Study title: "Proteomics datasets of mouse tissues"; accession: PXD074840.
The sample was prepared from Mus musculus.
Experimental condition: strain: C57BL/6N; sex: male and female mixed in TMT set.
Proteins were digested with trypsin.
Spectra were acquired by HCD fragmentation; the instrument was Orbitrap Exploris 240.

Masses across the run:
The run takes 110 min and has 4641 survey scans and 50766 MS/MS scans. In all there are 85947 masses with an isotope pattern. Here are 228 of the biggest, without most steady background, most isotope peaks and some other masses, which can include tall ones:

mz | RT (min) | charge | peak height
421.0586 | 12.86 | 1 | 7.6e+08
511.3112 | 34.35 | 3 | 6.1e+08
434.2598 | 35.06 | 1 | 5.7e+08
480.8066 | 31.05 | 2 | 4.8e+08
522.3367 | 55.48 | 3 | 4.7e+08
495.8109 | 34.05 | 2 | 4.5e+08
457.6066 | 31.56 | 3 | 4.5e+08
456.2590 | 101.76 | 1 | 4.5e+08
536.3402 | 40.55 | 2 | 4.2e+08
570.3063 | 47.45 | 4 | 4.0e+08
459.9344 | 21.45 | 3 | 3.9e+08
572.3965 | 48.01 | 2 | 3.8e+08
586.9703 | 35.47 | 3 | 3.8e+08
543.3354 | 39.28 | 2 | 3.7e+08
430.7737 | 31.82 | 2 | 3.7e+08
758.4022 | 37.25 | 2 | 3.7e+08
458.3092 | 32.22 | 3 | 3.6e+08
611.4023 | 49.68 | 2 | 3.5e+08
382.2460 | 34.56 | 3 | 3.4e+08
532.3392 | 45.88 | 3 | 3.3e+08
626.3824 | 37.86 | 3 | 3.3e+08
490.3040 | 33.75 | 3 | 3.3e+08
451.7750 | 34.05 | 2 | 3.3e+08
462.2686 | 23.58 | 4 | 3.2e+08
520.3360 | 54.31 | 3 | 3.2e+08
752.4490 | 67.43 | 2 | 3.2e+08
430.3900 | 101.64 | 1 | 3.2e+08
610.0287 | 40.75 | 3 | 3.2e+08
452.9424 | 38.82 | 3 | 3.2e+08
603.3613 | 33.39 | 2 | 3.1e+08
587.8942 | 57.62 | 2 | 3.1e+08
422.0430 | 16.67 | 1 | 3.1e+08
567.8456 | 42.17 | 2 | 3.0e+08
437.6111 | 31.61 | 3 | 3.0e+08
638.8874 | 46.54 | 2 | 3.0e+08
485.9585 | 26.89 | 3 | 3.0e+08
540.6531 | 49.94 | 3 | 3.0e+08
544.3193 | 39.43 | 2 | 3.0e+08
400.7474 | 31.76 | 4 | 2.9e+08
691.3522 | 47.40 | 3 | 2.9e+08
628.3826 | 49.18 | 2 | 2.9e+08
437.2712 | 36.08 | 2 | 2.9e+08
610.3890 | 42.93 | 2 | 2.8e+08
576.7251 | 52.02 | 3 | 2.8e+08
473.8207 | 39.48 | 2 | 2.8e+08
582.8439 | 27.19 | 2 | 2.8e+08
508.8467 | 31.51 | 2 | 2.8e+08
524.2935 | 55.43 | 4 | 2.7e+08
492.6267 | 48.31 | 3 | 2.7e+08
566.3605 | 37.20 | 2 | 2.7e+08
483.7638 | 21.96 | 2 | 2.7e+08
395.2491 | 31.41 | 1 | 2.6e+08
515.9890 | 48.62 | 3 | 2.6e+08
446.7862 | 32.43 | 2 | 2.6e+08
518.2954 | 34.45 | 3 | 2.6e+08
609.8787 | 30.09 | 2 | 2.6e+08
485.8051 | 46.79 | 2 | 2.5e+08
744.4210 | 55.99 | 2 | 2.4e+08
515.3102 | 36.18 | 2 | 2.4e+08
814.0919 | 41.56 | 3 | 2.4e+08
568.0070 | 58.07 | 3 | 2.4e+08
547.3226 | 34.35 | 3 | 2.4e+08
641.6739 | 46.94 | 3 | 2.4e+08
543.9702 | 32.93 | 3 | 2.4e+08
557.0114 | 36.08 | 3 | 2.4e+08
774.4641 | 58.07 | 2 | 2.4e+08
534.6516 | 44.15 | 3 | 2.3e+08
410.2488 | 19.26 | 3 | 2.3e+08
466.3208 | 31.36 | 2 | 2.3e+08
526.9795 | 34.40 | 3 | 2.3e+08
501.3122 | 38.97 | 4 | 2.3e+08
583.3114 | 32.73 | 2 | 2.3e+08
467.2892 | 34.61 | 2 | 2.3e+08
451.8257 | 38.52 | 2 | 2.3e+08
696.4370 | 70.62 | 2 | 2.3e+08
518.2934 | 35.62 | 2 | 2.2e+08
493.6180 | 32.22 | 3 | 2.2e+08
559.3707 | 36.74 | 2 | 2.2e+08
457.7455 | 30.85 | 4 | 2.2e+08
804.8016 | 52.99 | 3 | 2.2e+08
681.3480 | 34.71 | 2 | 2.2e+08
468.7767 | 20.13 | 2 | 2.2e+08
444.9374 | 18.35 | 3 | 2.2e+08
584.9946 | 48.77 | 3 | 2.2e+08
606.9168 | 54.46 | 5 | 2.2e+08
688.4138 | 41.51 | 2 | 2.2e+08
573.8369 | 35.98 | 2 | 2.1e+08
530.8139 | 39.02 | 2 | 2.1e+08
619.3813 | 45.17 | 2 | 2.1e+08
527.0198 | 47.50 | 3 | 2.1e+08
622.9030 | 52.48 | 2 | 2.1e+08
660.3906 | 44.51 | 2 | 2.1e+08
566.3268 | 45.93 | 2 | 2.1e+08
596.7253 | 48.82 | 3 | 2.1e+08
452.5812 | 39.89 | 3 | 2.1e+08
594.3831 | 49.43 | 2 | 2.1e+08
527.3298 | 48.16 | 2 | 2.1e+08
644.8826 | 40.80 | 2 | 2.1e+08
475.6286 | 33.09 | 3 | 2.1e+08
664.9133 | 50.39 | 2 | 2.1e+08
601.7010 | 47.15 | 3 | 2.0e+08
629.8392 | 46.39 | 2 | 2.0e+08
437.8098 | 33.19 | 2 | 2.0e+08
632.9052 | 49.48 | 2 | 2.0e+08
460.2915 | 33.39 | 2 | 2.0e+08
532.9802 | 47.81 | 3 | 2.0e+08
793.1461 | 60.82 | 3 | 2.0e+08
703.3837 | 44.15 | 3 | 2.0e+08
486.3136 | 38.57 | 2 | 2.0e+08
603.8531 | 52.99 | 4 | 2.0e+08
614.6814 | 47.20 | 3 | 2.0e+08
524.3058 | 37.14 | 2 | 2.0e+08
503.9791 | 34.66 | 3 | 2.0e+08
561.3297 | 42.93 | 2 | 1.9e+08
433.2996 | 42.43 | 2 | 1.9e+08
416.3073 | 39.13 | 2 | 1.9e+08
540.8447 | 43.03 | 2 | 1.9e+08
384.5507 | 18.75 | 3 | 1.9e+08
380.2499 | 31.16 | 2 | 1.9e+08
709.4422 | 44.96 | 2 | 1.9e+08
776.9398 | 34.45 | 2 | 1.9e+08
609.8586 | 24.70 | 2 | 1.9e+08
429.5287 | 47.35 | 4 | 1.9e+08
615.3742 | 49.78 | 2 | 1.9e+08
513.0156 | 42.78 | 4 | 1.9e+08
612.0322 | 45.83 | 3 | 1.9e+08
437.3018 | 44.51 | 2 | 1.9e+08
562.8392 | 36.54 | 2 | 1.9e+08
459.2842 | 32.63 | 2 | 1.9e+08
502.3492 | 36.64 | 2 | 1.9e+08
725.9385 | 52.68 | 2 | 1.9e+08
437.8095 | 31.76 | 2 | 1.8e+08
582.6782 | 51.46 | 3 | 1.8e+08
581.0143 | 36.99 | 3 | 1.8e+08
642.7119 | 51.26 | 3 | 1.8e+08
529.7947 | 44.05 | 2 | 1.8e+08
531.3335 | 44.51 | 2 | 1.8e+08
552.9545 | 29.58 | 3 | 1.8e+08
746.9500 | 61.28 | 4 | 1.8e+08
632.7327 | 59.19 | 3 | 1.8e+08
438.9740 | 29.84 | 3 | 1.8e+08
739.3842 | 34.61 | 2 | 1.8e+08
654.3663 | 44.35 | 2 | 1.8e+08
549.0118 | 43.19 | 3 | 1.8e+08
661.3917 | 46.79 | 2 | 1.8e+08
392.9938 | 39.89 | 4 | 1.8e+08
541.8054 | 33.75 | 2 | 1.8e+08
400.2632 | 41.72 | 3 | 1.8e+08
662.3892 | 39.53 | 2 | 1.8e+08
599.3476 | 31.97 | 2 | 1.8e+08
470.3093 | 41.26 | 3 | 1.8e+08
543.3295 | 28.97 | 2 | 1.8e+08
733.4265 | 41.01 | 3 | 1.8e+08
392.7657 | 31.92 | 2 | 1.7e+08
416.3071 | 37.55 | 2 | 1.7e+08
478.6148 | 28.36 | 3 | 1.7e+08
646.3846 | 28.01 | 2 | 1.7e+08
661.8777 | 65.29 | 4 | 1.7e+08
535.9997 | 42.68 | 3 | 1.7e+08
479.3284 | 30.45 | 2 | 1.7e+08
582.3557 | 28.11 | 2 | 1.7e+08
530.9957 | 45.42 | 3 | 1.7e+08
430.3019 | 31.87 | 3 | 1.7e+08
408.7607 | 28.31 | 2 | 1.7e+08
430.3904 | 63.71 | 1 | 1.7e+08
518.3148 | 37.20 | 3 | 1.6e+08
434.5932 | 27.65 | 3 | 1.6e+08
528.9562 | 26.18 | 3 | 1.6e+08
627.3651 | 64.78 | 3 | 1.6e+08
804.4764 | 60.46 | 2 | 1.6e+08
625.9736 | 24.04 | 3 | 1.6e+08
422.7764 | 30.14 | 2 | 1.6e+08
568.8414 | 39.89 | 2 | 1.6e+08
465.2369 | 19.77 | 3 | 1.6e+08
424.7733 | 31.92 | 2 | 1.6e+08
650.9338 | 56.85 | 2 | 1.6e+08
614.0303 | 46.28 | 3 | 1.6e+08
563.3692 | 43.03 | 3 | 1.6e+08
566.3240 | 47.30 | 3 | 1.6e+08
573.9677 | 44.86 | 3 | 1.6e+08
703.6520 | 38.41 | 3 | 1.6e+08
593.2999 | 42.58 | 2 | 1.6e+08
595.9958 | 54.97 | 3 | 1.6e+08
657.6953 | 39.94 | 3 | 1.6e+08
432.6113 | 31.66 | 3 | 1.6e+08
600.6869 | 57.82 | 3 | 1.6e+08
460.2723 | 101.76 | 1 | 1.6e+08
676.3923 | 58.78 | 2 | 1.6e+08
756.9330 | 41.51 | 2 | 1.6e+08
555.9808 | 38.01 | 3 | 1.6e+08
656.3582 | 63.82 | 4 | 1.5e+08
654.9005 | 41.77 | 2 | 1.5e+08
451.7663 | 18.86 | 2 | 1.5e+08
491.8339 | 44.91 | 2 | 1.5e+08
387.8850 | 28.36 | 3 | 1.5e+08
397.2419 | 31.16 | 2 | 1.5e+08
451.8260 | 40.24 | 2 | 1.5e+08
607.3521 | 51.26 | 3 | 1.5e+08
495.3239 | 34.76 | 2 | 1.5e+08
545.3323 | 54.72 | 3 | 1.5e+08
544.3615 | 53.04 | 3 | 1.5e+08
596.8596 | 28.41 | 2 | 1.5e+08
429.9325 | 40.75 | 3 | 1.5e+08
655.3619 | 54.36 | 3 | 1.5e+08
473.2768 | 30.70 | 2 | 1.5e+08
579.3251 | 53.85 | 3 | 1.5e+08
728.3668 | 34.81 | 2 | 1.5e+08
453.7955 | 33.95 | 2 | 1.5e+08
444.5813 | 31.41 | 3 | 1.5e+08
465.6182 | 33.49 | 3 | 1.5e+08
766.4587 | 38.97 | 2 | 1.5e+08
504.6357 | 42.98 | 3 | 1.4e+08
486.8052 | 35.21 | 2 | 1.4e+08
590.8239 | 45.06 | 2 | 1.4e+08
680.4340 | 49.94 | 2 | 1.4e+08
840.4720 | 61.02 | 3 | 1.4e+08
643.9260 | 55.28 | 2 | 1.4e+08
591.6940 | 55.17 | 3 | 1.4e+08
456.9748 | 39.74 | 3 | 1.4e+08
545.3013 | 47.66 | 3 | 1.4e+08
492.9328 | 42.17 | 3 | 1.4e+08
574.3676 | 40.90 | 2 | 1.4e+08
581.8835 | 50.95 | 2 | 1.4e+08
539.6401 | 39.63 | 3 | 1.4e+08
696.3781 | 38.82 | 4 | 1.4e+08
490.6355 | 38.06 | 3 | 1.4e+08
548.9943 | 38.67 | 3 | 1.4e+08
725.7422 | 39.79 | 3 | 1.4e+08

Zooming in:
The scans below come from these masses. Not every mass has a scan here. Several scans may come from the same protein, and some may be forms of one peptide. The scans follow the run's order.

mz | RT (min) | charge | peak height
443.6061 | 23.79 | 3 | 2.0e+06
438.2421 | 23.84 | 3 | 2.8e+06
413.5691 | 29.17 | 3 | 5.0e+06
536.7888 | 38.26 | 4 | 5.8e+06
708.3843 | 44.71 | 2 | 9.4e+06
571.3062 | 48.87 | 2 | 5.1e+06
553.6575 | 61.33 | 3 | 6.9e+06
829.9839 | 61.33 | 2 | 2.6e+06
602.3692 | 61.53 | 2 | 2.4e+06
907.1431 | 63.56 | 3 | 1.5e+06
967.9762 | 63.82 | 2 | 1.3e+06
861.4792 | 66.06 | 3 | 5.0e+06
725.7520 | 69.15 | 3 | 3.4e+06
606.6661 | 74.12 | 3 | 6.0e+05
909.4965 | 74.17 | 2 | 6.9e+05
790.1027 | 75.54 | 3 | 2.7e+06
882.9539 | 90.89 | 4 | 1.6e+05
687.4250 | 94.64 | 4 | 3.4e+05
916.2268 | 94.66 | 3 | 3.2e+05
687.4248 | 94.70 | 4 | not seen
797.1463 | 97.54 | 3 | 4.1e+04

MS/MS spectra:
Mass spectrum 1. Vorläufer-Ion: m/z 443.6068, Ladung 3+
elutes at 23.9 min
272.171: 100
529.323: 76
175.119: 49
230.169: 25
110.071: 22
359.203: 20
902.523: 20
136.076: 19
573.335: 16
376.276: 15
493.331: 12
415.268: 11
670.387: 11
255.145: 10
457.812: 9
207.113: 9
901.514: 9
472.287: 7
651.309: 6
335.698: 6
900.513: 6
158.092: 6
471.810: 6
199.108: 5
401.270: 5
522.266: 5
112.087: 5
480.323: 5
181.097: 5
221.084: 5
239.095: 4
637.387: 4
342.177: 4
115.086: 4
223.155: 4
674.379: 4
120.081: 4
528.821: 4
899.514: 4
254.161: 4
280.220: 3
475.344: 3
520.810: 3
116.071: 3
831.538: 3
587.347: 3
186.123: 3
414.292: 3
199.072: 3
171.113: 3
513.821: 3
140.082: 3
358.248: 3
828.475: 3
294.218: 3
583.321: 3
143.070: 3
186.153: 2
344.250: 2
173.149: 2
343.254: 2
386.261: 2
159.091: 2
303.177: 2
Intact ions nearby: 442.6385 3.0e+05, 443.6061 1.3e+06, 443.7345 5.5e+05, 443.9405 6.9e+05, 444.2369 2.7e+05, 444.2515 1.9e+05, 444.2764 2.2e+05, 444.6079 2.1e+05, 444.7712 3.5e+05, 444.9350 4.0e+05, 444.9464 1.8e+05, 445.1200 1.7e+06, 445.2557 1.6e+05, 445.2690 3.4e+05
Top hit: [+229.1629]-K[+229.1629]QNLDPR
Match probability: 0.98
Alternatives: none
From: Sodium-coupled monocarboxylate transporter 1 (Slc5a8, Q8BYF6)
Peak labels: imm. R-NH3 (112.087) | y1-NH3 (158.092) | y1 (175.119) | intact tag (230.169) | y2-H2O (254.161) | y2-NH3 (255.145) | y2 (272.171) | b1 2+ (294.218) | b2 2+ (358.248) | b3 2+ (415.268) | b4 2+ (471.810) | b5-NH3 2+ (520.810) | b5 2+ (529.323)

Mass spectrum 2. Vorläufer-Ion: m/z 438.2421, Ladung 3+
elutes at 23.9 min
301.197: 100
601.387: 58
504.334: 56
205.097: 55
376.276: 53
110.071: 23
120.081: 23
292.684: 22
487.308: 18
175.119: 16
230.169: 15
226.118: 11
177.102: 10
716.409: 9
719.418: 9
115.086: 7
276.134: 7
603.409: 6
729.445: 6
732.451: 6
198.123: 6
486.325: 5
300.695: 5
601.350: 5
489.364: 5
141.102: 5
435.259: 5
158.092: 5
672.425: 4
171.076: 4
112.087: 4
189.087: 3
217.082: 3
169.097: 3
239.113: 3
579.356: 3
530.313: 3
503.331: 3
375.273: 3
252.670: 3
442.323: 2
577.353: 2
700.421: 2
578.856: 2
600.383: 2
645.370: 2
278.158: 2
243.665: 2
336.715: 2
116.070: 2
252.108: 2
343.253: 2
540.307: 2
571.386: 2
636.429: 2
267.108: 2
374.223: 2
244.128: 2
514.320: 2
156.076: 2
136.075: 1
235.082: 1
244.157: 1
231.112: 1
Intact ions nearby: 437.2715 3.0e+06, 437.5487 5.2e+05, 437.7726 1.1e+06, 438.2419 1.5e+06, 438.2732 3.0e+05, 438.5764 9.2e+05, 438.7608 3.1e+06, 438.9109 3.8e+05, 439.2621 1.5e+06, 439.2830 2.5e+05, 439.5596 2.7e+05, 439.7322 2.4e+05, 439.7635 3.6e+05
Top hit: [+229.1629]-SGIPYLDYR
Match probability: 0.45
Alternatives: another sequence or form [0.55]
From: Plexin-A2 (Plxna2, P70207), if the peptide is right
Peak labels: imm. R-NH3 (112.087) | imm. Y (136.075) | y1-NH3 (158.092) | y1 (175.119) | intact tag (230.169) | b2 (374.223) | b3 (487.308)

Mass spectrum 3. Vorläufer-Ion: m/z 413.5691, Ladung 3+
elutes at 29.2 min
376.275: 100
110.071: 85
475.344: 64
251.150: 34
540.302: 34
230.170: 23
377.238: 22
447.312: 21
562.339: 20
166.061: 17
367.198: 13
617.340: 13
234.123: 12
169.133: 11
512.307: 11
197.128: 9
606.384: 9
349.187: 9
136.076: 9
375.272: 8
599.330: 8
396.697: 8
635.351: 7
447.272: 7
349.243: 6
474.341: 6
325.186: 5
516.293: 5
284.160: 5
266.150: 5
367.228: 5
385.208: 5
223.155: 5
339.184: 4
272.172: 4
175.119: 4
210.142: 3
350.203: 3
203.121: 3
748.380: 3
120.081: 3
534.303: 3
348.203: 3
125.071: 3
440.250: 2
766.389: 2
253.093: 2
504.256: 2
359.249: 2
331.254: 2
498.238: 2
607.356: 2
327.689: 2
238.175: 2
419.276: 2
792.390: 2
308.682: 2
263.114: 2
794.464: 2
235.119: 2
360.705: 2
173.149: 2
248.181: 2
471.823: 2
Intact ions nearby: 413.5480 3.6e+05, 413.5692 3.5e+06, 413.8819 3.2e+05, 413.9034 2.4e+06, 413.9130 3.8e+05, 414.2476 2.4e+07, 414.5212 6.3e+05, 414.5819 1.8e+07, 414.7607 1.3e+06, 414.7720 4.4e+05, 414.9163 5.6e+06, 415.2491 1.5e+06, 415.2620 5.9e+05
Top hit: [+229.1629]-TTSSADAK[+229.1629]
Match probability: 0.85
Alternatives: another sequence or form [0.15]
From: Selenocysteine insertion sequence-binding protein 2 (Secisbp2, Q3U1C4)
Peak labels: intact tag (230.170) | y4-NH3 2+ (308.682) | y1-NH3 (359.249) | y5 2+ (360.705) | y1 (376.275) | y2 (447.312) | y3 (562.339) | b6 (792.390)

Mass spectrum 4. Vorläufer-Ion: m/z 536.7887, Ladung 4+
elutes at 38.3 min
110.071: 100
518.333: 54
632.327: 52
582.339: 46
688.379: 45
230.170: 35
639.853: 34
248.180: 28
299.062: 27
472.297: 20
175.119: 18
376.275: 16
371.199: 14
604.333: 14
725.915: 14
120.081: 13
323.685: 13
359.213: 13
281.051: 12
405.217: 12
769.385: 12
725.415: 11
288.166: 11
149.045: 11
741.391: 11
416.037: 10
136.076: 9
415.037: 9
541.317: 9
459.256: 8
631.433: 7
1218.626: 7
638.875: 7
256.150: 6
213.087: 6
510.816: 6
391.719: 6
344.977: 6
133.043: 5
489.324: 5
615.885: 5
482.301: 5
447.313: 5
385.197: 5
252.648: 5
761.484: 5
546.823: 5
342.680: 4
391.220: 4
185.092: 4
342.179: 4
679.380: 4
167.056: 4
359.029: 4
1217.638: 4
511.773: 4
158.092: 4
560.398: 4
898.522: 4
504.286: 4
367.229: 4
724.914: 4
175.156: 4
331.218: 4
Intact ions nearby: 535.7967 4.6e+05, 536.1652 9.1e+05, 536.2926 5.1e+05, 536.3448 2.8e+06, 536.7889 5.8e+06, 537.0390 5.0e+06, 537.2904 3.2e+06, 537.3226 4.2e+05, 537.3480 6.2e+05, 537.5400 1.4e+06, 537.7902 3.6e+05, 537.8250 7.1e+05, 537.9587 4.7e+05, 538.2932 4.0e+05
Top hit: [+229.1629]-ELC[+57.0215]HPDAENAFK[+229.1629]VR
Match probability: 0.99
Alternatives: none
From: Collectrin (Cltrn, Q9ESG4)
Peak labels: imm. H (110.071) | imm. F (120.081) | imm. C(cam) (133.043) | y1-NH3 (158.092) | y1 (175.119) | internal PD-CO (185.092) | internal PD (213.087) | intact tag (230.170) | a1 (331.218) | b1 (359.213) | b4 2+ (385.197) | y10 3+ (459.256) | b2 (472.297) | y6 2+ (482.301) | y7 2+ (546.823) | y8 2+ (582.339) | a3 (604.333) | b3 (632.327) | y9 2+ (639.853) | y10-H2O 2+ (679.380) | y10 2+ (688.379) | a4 (741.391) | y4-NH3 (761.484) | b4 (769.385)

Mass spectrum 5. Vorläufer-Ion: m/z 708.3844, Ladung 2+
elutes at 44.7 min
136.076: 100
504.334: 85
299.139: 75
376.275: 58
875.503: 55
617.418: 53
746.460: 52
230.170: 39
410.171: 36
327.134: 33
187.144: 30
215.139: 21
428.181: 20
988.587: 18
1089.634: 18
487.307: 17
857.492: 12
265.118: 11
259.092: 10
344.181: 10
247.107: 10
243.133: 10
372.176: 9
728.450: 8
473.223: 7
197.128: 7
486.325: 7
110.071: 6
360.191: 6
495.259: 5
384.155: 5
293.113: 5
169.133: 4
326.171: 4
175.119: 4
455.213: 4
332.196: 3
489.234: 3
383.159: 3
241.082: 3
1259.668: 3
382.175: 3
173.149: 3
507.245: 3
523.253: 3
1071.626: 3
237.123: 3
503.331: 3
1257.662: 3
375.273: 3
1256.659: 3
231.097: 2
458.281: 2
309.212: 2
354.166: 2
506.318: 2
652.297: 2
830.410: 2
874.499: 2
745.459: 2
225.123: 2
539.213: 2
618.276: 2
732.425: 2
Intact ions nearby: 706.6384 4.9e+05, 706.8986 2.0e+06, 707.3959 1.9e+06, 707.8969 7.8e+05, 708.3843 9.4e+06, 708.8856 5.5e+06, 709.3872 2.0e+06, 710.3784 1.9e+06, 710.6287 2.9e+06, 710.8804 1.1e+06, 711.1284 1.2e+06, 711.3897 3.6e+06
Top hit: YYTLEEIQK[+229.1629]
Match probability: 0.99
Alternatives: none
From: Cytochrome b5 (Cyb5a, P56395)
Peak labels: imm. Y (136.076) | internal TL-CO (187.144) | internal TL-H2O (197.128) | internal TL (215.139) | internal LE-H2O (225.123) | intact tag (230.170) | internal EE-CO (231.097) | internal YT-CO (237.123) | internal EE-H2O (241.082) | internal LE (243.133) | internal YT-H2O (247.107) | internal EE (259.092) | internal YT (265.118) | a2 (299.139) | internal TLE-H2O (326.171) | b2 (327.134) | internal TLE (344.181) | internal LEE-H2O (354.166) | internal LEE (372.176) | y1 (376.275) | b3-H2O (410.171) | b3 (428.181) | internal TLEE (473.223) | y2-H2O (486.325) | y2-NH3 (487.307) | y2 (504.334) | internal YTLE (507.245) | b4-H2O (523.253) | y3 (617.418) | b5-H2O (652.297) | y4-H2O (728.450) | y4 (746.460) | y5-H2O (857.492) | y5 (875.503) | y6 (988.587) | y7-H2O (1071.626) | y7 (1089.634)

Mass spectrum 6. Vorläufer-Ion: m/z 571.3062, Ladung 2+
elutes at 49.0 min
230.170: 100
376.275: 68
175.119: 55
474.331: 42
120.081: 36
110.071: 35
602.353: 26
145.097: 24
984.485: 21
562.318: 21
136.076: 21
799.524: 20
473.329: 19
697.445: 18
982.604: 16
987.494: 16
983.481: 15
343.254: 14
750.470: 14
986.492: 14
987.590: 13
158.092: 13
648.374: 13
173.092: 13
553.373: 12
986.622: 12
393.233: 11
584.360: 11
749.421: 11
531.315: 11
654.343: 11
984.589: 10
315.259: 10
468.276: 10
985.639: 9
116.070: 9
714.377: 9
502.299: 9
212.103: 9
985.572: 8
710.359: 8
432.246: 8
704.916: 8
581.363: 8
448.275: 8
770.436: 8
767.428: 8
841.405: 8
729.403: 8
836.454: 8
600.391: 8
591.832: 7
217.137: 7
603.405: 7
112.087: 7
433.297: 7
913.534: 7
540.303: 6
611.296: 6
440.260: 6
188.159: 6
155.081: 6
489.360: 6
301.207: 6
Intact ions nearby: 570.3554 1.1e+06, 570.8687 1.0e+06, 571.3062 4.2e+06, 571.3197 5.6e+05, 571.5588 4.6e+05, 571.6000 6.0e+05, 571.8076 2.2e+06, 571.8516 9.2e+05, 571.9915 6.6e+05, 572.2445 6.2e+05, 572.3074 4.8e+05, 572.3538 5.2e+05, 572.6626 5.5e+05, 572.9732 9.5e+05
Top hit: [+229.1629]-AMVAFSMR
Match probability: 0.99
Alternatives: none
From: Collectrin (Cltrn, Q9ESG4)
Peak labels: imm. R-NH3 (112.087) | imm. F (120.081) | y1-NH3 (158.092) | y1 (175.119) | intact tag (230.170) | b1 (301.207) | b2 (432.246) | b3 (531.315) | b4 (602.353) | y5 (611.296) | y6 (710.359) | b5 (749.421) | b6 (836.454) | y7 (841.405)

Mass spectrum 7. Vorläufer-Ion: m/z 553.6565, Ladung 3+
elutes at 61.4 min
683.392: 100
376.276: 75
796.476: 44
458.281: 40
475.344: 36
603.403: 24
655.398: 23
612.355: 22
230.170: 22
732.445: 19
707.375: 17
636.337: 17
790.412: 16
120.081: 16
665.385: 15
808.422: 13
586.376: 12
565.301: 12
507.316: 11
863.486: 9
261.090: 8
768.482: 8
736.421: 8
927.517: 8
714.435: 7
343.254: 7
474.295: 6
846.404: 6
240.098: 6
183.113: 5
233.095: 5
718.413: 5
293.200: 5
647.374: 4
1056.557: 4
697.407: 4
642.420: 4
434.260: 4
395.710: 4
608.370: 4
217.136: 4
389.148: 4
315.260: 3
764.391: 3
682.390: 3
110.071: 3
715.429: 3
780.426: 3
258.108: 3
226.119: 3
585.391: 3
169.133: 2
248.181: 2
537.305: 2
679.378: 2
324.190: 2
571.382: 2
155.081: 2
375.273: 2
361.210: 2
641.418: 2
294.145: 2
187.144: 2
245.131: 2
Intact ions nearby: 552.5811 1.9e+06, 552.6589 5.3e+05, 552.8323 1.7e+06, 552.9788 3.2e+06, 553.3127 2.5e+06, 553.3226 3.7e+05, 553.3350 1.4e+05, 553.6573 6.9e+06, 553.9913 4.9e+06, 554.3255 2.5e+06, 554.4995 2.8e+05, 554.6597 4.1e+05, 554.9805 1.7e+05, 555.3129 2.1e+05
Top hit: [+229.1629]-LDPGAIMEQVK[+229.1629]
Match probability: 0.99
Alternatives: none
From: Mitochondrial import inner membrane translocase subunit Tim13 (Timm13, P62075)
Peak labels: internal PG (155.081) | internal IM-CO (217.136) | internal PGA (226.119) | intact tag (230.170) | internal ME-CO (233.095) | internal EQ-H2O (240.098) | internal IM (245.131) | internal EQ (258.108) | internal ME (261.090) | a1 (315.260) | b1 (343.254) | y1 (376.276) | internal MEQ (389.148) | b2 (458.281) | y2 (475.344) | y3-H2O (585.391) | y3-NH3 (586.376) | y3 (603.403) | b4 (612.355) | a5 (655.398) | b5-H2O (665.385) | b5 (683.392) | y4-H2O (714.435) | y4 (732.445) | a6 (768.482) | b6 (796.476) | y5 (863.486) | b7 (927.517) | b8 (1056.557)
Probably co-isolated: [+229.1629]-FGMAATLAGTMK[+229.1629]/3 at m/z 552.98, with b2 (434.260) | y2 (507.316) | b3 (565.301) | b4 (636.337) | b5 (707.375) | y5 (736.421) | b6 (808.422)

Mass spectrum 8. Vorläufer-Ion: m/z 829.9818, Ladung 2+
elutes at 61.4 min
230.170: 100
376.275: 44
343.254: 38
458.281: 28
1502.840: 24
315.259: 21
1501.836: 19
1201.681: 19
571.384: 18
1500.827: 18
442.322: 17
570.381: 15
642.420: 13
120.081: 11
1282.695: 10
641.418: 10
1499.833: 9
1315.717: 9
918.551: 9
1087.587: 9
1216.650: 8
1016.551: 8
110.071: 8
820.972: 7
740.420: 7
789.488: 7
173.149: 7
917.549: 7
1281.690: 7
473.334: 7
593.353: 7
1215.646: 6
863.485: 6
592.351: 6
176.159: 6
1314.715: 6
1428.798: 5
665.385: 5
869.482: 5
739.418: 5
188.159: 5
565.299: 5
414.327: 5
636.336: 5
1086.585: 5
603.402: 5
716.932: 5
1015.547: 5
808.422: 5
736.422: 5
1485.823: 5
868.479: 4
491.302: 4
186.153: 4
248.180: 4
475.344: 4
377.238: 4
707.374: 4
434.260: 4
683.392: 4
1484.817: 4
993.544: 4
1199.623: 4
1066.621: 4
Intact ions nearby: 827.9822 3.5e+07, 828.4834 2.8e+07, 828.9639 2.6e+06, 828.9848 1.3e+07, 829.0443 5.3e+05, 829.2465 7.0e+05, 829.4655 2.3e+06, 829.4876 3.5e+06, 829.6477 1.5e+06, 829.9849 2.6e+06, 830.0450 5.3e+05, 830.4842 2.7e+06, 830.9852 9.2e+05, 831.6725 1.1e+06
The same neutral mass as scan 7, at another charge and at about the same time. Shared peaks include scan 7's b1, b2, b5, y1, y2, y3 and y5.
Top hit: [+229.1629]-LDPGAIMEQVK[+229.1629]
Match probability: 0.99
Alternatives: none
From: Mitochondrial import inner membrane translocase subunit Tim13 (Timm13, P62075)
Peak labels: intact tag (230.170) | a1 (315.259) | b1 (343.254) | y1 (376.275) | b2 (458.281) | y2 (475.344) | y3 (603.402) | b5-H2O (665.385) | b5 (683.392) | precursor-H2O 2+ (820.972) | y5 (863.485) | y9 (1201.681)

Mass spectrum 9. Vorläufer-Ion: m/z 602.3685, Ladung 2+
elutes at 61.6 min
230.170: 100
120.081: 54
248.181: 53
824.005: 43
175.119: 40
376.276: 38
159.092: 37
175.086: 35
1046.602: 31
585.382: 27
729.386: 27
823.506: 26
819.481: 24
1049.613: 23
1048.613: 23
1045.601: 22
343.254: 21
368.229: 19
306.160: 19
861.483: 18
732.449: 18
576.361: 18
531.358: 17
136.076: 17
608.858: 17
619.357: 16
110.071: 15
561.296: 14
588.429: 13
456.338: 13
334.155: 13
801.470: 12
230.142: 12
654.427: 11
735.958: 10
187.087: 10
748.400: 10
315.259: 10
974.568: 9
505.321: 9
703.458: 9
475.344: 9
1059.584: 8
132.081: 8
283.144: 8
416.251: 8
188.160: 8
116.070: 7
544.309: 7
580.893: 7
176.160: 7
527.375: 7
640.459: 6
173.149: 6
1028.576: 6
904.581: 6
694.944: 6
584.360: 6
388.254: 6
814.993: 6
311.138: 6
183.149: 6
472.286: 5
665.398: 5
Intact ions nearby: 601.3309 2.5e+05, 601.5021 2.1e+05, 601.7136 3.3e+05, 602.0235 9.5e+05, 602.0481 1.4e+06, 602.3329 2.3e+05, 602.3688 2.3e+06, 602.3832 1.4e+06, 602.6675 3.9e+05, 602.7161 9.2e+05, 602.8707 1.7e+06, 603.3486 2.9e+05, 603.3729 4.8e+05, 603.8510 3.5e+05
Top hit: [+229.1629]-LIEFSPLR
Match probability: 0.99
Alternatives: none
From: N-acetylgalactosamine kinase (Galk2, Q68FH4)
Peak labels: imm. F (120.081) | y1 (175.119) | intact tag (230.170) | a1 (315.259) | b1 (343.254) | y3-NH3 (368.229) | b2 (456.338) | y4 (472.286) | b3 (585.382) | y5 (619.357) | b4 (732.449) | y6 (748.400) | b5-H2O (801.470) | b5 (819.481) | y7 (861.483)

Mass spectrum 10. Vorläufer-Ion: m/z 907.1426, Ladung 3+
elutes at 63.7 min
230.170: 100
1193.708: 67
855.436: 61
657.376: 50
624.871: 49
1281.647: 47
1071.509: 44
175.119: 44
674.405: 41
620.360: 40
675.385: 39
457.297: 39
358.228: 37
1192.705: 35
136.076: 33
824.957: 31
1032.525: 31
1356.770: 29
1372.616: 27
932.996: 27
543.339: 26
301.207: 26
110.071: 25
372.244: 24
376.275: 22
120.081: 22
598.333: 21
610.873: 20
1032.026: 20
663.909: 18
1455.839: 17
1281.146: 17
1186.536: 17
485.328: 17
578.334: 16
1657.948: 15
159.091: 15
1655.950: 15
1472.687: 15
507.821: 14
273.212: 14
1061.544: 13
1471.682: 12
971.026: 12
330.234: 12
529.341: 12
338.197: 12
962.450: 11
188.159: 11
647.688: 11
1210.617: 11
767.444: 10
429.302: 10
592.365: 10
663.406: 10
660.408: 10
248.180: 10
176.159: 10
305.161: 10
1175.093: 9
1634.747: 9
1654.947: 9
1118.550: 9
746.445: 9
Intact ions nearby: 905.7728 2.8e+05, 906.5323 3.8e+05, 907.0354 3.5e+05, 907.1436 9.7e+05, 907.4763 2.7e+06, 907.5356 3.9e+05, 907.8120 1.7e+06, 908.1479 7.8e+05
Top hit: [+229.1629]-AALGDK[+229.1629]AYVWDTDQEYLFR
Match probability: 0.99
Alternatives: none
From: Collectrin (Cltrn, Q9ESG4)
Peak labels: imm. F (120.081) | imm. Y (136.076) | imm. W (159.091) | y1 (175.119) | intact tag (230.170) | a1 (273.212) | b1 (301.207) | y2-NH3 (305.161) | b2 (372.244) | internal K[+229.1629]A (429.302) | b3 (485.328) | b6 2+ (507.821) | b7 2+ (543.339) | internal K[+229.1629]AY (592.365) | y4 (598.333) | b8 2+ (624.871) | b5 (657.376) | b9 2+ (674.405) | b10 2+ (767.444) | b11 2+ (824.957) | y6 (855.436) | b13 2+ (932.996) | y14 2+ (1032.026) | y14 2+ 13C (1032.525) | b15 2+ (1061.544) | y8 (1071.509) | y9 (1186.536) | y10 (1372.616) | y11 (1471.682) | y11 13C (1472.687) | y12 (1634.747)

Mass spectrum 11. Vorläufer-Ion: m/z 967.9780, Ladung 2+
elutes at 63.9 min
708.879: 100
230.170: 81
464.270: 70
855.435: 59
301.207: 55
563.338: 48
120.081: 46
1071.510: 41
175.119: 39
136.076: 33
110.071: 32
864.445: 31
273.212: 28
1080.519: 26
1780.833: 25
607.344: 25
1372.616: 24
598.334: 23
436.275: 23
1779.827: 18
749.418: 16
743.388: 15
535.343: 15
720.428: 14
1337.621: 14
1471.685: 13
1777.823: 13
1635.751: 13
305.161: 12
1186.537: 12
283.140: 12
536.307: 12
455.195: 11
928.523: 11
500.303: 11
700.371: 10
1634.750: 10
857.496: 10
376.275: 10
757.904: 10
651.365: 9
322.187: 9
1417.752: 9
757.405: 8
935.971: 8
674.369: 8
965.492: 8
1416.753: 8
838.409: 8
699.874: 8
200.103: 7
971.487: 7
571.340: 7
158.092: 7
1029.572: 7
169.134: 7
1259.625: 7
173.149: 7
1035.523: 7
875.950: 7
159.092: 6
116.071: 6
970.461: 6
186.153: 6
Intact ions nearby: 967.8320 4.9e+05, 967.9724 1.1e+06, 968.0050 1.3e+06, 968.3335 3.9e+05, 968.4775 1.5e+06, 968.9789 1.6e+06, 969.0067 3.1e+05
Compared with scan 10, the neutral mass is about 784.46 Da lighter. Shared peaks include scan 10's y1, y4, y6, y8, y9, y10, y11 and y12.
Top hit: [+229.1629]-AYVWDTDQEYLFR
Match probability: 0.99
Alternatives: none
From: Collectrin (Cltrn, Q9ESG4)
Peak labels: imm. F (120.081) | imm. Y (136.076) | y1-NH3 (158.092) | imm. W (159.092) | y1 (175.119) | intact tag (230.170) | a1 (273.212) | b1 (301.207) | y2-NH3 (305.161) | y2 (322.187) | a2 (436.275) | b2 (464.270) | a3 (535.343) | b3 (563.338) | y4 (598.334) | b4 (749.418) | y6-NH3 (838.409) | y6 (855.435) | b5 (864.445) | b6 (965.492) | y7 (970.461) | y8 (1071.510) | b7 (1080.519) | y9 (1186.537) | b9 (1337.621) | y10 (1372.616) | y11 (1471.685) | y12 (1634.750) | y12 13C (1635.751)

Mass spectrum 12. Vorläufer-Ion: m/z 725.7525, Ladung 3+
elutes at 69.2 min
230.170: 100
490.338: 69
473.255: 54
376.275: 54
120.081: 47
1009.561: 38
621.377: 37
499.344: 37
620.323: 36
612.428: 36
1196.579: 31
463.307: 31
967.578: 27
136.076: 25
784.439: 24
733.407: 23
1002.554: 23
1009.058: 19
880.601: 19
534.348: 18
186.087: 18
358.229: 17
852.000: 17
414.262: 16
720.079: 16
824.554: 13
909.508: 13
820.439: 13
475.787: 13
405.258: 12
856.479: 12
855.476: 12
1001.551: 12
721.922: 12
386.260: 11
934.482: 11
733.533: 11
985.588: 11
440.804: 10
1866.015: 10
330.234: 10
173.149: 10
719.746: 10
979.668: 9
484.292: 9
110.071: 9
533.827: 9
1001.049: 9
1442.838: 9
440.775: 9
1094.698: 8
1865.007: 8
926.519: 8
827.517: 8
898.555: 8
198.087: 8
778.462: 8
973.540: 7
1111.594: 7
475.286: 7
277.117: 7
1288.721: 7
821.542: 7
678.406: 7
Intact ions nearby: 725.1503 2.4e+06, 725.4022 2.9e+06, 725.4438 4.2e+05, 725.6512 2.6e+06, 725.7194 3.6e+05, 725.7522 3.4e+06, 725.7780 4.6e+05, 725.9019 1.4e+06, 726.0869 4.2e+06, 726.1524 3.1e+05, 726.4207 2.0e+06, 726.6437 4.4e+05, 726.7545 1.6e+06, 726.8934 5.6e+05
Top hit: [+229.1629]-QDFLSNFDVFK[+229.1629]K[+229.1629]
Match probability: 0.99
Alternatives: none
From: Sodium-coupled monocarboxylate transporter 1 (Slc5a8, Q8BYF6)
Peak labels: imm. F (120.081) | intact tag (230.170) | a1 (330.234) | b1 (358.229) | y1 (376.275) | y3 2+ (440.804) | b2 (473.255) | y4 2+ (490.338) | b3 (620.323) | y7 2+ (678.406) | precursor-H2O 3+ (719.746) | precursor-NH3 3+ (720.079) | y8 2+ (721.922) | b4 (733.407) | y2 (733.533) | y9 2+ (778.462) | b5 (820.439) | y10 2+ (852.000) | y3 (880.601) | y11 2+ (909.508) | b6 (934.482) | y4 (979.668) | y5 (1094.698) | b8 (1196.579) | y8 (1442.838)

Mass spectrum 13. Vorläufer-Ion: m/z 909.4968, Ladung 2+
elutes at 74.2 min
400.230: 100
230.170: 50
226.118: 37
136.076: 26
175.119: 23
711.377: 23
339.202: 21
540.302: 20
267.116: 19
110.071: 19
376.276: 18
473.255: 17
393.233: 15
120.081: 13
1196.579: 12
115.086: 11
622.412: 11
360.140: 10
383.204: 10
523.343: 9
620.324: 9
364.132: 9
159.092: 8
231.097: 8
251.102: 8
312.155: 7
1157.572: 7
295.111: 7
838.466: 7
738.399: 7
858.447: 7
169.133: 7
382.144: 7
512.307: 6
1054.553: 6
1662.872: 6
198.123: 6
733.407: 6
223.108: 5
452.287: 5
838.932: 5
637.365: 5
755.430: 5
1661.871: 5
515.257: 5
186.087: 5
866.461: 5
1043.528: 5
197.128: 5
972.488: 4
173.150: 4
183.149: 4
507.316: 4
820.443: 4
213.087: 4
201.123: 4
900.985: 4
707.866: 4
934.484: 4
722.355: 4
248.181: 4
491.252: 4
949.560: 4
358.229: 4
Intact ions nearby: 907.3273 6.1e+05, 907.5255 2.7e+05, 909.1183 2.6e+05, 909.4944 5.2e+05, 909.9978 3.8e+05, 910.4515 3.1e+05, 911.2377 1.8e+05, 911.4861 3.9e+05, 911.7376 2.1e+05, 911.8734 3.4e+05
Against scan 12, this peptide measures about 357.26 Da lighter. Shared peaks include scan 12's b1, b2, b3, b4, b5, b6, b8 and y1. Shifted by that mass: scan 12's y3 to 523.343 (y2 here), y4 to 622.412 (y3 here).
Top hit: [+229.1629]-QDFLSNFDVFK[+229.1629]
Match probability: 0.99
Alternatives: none
From: Sodium-coupled monocarboxylate transporter 1 (Slc5a8, Q8BYF6)
Peak labels: imm. F (120.081) | intact tag (230.170) | b1 (358.229) | y1 (376.276) | b2 (473.255) | y2 (523.343) | b3 (620.324) | y3 (622.412) | b4 (733.407) | b5 (820.443) | precursor-NH3 2+ (900.985) | b6 (934.484) | b8 (1196.579)

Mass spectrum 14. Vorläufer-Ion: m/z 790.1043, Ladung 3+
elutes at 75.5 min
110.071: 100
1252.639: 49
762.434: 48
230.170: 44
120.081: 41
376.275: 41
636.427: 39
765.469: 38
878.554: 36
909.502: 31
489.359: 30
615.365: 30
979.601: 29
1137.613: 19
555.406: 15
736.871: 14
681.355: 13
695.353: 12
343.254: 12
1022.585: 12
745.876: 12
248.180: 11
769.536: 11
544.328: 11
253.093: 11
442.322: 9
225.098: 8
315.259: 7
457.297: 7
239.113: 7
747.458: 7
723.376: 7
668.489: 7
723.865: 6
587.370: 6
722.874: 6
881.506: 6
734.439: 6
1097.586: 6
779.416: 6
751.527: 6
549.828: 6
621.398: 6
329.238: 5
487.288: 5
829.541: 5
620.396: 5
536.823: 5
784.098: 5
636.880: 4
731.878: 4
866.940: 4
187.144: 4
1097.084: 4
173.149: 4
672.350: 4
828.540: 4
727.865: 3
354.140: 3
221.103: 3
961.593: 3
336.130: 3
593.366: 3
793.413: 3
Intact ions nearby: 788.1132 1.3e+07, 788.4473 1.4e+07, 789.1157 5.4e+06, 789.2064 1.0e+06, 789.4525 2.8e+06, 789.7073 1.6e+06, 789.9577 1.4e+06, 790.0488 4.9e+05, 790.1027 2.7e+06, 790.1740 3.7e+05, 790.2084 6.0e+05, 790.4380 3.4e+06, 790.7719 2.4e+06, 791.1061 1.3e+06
Top hit: [+229.1629]-INSAFFLDDHTLEFLK[+229.1629]
Match probability: 0.99
Alternatives: none
From: Collectrin (Cltrn, Q9ESG4)
Peak labels: imm. H (110.071) | imm. F (120.081) | internal HT-H2O (221.103) | internal DH-CO (225.098) | intact tag (230.170) | internal HT (239.113) | internal DH (253.093) | a1 (315.259) | internal DHT-H2O (336.130) | b1 (343.254) | internal DHT (354.140) | y1 (376.275) | b2 (457.297) | y2 (489.359) | b3 (544.328) | y7-H2O 2+ (549.828) | a4 (587.370) | b4 (615.365) | y3 (636.427) | b10 2+ (695.353) | a5 (734.439) | b11-H2O 2+ (736.871) | b11 2+ (745.876) | y4-H2O (747.458) | b5 (762.434) | y4 (765.469) | precursor-H2O 3+ (784.098) | b12-H2O 2+ (793.413) | b13 2+ (866.940) | y5 (878.554) | a6 (881.506) | b6 (909.502) | y6-H2O (961.593) | y6 (979.601) | b7 (1022.585) | b8 (1137.613) | b9 (1252.639)

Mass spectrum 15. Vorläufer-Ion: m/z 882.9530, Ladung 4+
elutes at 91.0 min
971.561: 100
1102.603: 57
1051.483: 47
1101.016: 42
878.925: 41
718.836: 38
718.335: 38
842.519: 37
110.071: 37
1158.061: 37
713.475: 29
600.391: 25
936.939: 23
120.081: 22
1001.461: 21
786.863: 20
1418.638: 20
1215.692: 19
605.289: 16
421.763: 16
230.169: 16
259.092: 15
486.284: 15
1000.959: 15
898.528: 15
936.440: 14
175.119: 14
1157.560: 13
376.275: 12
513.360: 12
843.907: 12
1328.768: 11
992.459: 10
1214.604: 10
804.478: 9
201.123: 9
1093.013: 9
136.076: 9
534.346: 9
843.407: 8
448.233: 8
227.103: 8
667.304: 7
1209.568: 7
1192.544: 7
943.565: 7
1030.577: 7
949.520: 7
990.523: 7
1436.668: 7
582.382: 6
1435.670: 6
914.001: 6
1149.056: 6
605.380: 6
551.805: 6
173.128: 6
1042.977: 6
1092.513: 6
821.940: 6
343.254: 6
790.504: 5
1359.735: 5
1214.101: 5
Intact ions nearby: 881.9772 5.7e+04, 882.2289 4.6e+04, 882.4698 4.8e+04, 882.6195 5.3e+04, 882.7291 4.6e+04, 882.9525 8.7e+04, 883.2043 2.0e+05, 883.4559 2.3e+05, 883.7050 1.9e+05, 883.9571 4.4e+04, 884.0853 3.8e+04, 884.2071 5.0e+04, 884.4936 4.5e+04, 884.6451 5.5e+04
Top hit: [+229.1629]-LGISLEEMLLVTEDALHPEPYSREEIC[+57.0215]R
Match probability: 0.99
Alternatives: none
From: N-acetylgalactosamine kinase (Galk2, Q68FH4)
Peak labels: imm. H (110.071) | imm. Y (136.076) | internal IS-CO (173.128) | y1 (175.119) | internal IS (201.123) | internal PE (227.103) | intact tag (230.169) | internal EE (259.092) | b1 (343.254) | y3 (448.233) | b3 (513.360) | b4-H2O (582.382) | b4 (600.391) | y9 2+ (605.289) | b5 (713.475) | y11 2+ (718.335) | y11 2+ 13C (718.836) | y12 2+ (786.863) | b6 (842.519) | y13 2+ (843.407) | y13 2+ 13C (843.907) | y14 2+ (878.925) | y15 2+ (936.440) | y15 2+ 13C (936.939) | a7 (943.565) | b7 (971.561) | y16 2+ (1000.959) | y16 2+ 13C (1001.461) | y17-NH3 2+ (1042.977) | y17 2+ (1051.483) | y18-NH3 2+ (1092.513) | y18-NH3 2+ 13C (1093.013) | y18 2+ (1101.016) | b8 (1102.603) | y19-NH3 2+ (1149.056) | y19 2+ (1157.560) | y19 2+ 13C (1158.061) | y9-NH3 (1192.544) | y9 (1209.568) | y20 2+ (1214.101) | y20 2+ 13C (1214.604) | b9 (1215.692) | b10 (1328.768) | y11-NH3 (1418.638) | y11 (1435.670) | y11 13C (1436.668)

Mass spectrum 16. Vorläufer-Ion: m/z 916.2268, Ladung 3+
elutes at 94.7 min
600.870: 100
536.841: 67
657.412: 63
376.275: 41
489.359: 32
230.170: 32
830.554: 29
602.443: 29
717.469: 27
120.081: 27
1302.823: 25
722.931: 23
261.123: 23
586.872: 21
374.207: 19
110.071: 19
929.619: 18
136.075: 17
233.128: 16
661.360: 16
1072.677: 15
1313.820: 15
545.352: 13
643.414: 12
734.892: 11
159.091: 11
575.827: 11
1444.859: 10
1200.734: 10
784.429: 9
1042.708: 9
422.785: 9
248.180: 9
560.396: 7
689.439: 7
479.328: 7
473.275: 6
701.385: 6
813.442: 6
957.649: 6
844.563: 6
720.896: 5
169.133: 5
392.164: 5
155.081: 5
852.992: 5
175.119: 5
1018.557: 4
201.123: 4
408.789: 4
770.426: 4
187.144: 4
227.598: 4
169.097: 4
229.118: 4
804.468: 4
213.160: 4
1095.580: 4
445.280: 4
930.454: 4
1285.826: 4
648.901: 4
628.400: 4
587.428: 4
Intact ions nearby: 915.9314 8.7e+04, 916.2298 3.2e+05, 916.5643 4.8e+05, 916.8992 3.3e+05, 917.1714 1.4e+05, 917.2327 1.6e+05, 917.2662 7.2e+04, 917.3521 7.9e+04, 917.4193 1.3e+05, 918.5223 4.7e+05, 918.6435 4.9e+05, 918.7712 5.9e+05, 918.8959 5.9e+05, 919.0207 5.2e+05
Top hit: [+229.1629]-K[+229.1629]VSAIDQLMPYLVLDILK[+229.1629]
Match probability: 0.99
Alternatives: none
From: Sodium-coupled monocarboxylate transporter 1 (Slc5a8, Q8BYF6)
Peak labels: imm. Y (136.075) | internal ID-CO (201.123) | internal LV (213.160) | internal ID (229.118) | intact tag (230.170) | internal PY-CO (233.128) | internal PY (261.123) | internal PYL (374.207) | y1 (376.275) | internal MPY (392.164) | b4 2+ (422.785) | internal PYLV (473.275) | b5 2+ (479.328) | y2 (489.359) | b6 2+ (536.841) | b1 (587.428) | b7 2+ (600.870) | y3 (602.443) | b8-NH3 2+ (648.901) | b8 2+ (657.412) | internal PYLVLD (701.385) | y4 (717.469) | b9 2+ (722.931) | y5 (830.554) | b4 (844.563) | b11 2+ (852.992) | y6 (929.619) | b5 (957.649) | y7 (1042.708) | b6 (1072.677) | b7 (1200.734) | a8 (1285.826) | y9 (1302.823) | b8 (1313.820) | b9 (1444.859)

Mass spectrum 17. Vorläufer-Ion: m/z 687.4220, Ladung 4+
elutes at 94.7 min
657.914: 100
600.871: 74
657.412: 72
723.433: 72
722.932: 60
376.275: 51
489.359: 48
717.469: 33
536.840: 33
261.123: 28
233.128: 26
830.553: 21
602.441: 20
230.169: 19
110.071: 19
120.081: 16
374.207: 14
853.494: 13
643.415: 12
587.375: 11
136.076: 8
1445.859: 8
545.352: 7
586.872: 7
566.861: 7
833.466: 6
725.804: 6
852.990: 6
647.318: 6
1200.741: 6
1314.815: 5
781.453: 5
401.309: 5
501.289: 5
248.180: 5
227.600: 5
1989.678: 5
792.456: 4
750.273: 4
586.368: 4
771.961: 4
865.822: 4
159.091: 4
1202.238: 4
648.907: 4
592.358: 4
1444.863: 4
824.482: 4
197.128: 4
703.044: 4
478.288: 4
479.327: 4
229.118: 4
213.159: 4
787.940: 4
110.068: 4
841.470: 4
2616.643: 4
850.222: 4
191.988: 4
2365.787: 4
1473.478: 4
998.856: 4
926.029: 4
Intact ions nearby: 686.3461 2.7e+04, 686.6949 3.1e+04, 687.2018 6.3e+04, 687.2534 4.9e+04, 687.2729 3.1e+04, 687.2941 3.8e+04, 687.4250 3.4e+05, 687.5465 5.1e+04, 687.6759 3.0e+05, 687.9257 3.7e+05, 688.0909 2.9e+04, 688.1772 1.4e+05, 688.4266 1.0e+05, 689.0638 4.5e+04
Same neutral mass as scan 16, in a different charge state and at about the same time. The peaks in common include that scan's b9, b9 2+, b11 2+, y1, y2, y3, y4 and y5.
Top hit: [+229.1629]-K[+229.1629]VSAIDQLMPYLVLDILK[+229.1629]
Match probability: 0.99
Alternatives: none
From: Sodium-coupled monocarboxylate transporter 1 (Slc5a8, Q8BYF6)
Peak labels: imm. Y (136.076) | internal LV (213.159) | internal ID (229.118) | intact tag (230.169) | internal PY-CO (233.128) | internal PY (261.123) | internal PYL (374.207) | y1 (376.275) | b5 2+ (479.327) | y2 (489.359) | b6 2+ (536.840) | b7-NH3 2+ (592.358) | b7 2+ (600.871) | y3 (602.441) | b8 2+ (657.412) | b8 2+ 13C (657.914) | y4 (717.469) | b9 2+ (722.932) | b9 2+ 13C (723.433) | y5 (830.553) | b11 2+ (852.990) | b7 (1200.741) | b9 (1444.863)

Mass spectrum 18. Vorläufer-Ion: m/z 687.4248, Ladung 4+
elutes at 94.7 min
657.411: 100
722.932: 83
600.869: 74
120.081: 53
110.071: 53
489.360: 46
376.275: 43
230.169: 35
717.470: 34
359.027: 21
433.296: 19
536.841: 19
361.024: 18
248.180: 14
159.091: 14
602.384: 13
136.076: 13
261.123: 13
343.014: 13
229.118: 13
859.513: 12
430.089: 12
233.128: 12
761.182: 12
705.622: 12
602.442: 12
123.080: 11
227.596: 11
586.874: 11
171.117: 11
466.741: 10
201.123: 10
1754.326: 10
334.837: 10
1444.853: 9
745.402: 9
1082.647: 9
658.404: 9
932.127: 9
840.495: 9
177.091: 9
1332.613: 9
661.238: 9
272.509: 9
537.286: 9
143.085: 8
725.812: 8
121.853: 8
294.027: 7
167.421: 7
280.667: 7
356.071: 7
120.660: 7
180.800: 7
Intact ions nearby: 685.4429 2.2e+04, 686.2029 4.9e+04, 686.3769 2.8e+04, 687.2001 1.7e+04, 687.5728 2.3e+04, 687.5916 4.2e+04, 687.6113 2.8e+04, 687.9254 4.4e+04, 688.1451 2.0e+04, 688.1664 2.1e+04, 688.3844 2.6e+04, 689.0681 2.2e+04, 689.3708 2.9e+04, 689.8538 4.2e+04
The same precursor as scan 17 and at about the same time. The peaks in common include scan 17's b7 2+, b8 2+, b9, b9 2+, y1, y2, y3 and y4.
Top hit: [+229.1629]-K[+229.1629]VSAIDQLMPYLVLDILK[+229.1629]
Match probability: 0.90
Alternatives: none
From: Sodium-coupled monocarboxylate transporter 1 (Slc5a8, Q8BYF6)
Peak labels: imm. Y (136.076) | internal ID-CO (201.123) | internal ID (229.118) | intact tag (230.169) | internal PY-CO (233.128) | internal PY (261.123) | y1 (376.275) | y2 (489.360) | b6 2+ (536.841) | b7 2+ (600.869) | y3 (602.442) | b8 2+ (657.411) | y4 (717.470) | b9 2+ (722.932) | b9 (1444.853)

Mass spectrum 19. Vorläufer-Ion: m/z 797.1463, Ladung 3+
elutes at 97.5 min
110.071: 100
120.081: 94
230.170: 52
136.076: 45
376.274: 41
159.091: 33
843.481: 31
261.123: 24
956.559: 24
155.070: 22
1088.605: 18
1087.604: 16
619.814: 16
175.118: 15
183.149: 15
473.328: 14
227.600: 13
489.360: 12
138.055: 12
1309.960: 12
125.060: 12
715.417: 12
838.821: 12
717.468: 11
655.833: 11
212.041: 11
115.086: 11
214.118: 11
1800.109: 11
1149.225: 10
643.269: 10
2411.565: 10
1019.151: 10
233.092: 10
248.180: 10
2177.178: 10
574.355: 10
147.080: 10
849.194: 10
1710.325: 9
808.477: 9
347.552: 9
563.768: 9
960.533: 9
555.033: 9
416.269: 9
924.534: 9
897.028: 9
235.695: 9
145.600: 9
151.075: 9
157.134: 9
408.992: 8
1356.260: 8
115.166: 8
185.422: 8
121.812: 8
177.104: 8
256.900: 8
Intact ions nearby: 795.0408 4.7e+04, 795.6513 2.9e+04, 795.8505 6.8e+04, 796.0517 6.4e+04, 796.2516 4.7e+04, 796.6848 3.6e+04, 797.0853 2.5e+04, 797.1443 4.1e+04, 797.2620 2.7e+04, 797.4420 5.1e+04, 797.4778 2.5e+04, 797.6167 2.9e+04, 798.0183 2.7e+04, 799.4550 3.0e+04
Relative to scan 16, the neutral mass is about 357.24 Da lighter. The peaks in common include that scan's y1, y2 and y4. Shifted by that mass: scan 16's b7 to 843.481 (b6 here), b8 to 956.559 (b7 here), b9 to 1087.604 (b8 here).
Top hit: [+229.1629]-VSAIDQLMPYLVLDILK[+229.1629]
Match probability: 0.99
Alternatives: none
From: Sodium-coupled monocarboxylate transporter 1 (Slc5a8, Q8BYF6)
Peak labels: imm. Y (136.076) | intact tag (230.170) | y1 (376.274) | b2 (416.269) | y2 (489.360) | b5 (715.417) | y4 (717.468) | b6 (843.481) | b7 (956.559) | b8 (1087.604) | b8 13C (1088.605)

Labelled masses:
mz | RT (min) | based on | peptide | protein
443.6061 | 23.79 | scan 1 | [+229.1629]-K[+229.1629]QNLDPR | Slc5a8
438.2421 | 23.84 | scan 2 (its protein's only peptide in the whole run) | [+229.1629]-SGIPYLDYR (only a guess) | Plxna2, if the peptide is right (rests on one peptide)
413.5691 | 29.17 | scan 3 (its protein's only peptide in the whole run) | [+229.1629]-TTSSADAK[+229.1629] | Secisbp2 (rests on one peptide)
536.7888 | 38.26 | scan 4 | [+229.1629]-ELC[+57.0215]HPDAENAFK[+229.1629]VR | Cltrn
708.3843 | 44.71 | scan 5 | YYTLEEIQK[+229.1629] | Cyb5a
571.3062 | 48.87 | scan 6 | [+229.1629]-AMVAFSMR | Cltrn
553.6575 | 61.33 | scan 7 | [+229.1629]-LDPGAIMEQVK[+229.1629] | Timm13
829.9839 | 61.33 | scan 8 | [+229.1629]-LDPGAIMEQVK[+229.1629] | Timm13
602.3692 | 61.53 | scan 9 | [+229.1629]-LIEFSPLR | Galk2
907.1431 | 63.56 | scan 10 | [+229.1629]-AALGDK[+229.1629]AYVWDTDQEYLFR | Cltrn
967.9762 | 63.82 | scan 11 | [+229.1629]-AYVWDTDQEYLFR | Cltrn
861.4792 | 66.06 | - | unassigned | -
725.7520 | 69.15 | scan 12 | [+229.1629]-QDFLSNFDVFK[+229.1629]K[+229.1629] | Slc5a8
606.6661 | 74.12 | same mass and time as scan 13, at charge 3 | [+229.1629]-QDFLSNFDVFK[+229.1629] | Slc5a8
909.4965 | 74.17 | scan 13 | [+229.1629]-QDFLSNFDVFK[+229.1629] | Slc5a8
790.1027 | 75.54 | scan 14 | [+229.1629]-INSAFFLDDHTLEFLK[+229.1629] | Cltrn
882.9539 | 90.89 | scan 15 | [+229.1629]-LGISLEEMLLVTEDALHPEPYSREEIC[+57.0215]R | Galk2
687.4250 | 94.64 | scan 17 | [+229.1629]-K[+229.1629]VSAIDQLMPYLVLDILK[+229.1629] | Slc5a8
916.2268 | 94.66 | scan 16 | [+229.1629]-K[+229.1629]VSAIDQLMPYLVLDILK[+229.1629] | Slc5a8
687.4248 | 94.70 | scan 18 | [+229.1629]-K[+229.1629]VSAIDQLMPYLVLDILK[+229.1629] | Slc5a8
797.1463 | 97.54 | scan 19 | [+229.1629]-VSAIDQLMPYLVLDILK[+229.1629] | Slc5a8

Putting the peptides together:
- Scans 1, 12, 13, 16, 17, 18 and 19: 5 peptides of Sodium-coupled monocarboxylate transporter 1 (Slc5a8, Q8BYF6). These scans cover residues 315-332, 547-553 and 559-570 of its 611 residues.
- Scans 4, 6, 10, 11 and 14: 5 peptides of Collectrin (Cltrn, Q9ESG4). These scans cover residues 15-28, 33-59 and 112-127 of its 222 residues.
- Scans 9 and 15: 2 peptides of N-acetylgalactosamine kinase (Galk2, Q68FH4). These scans cover residues 204-211 and 275-302 of its 458 residues.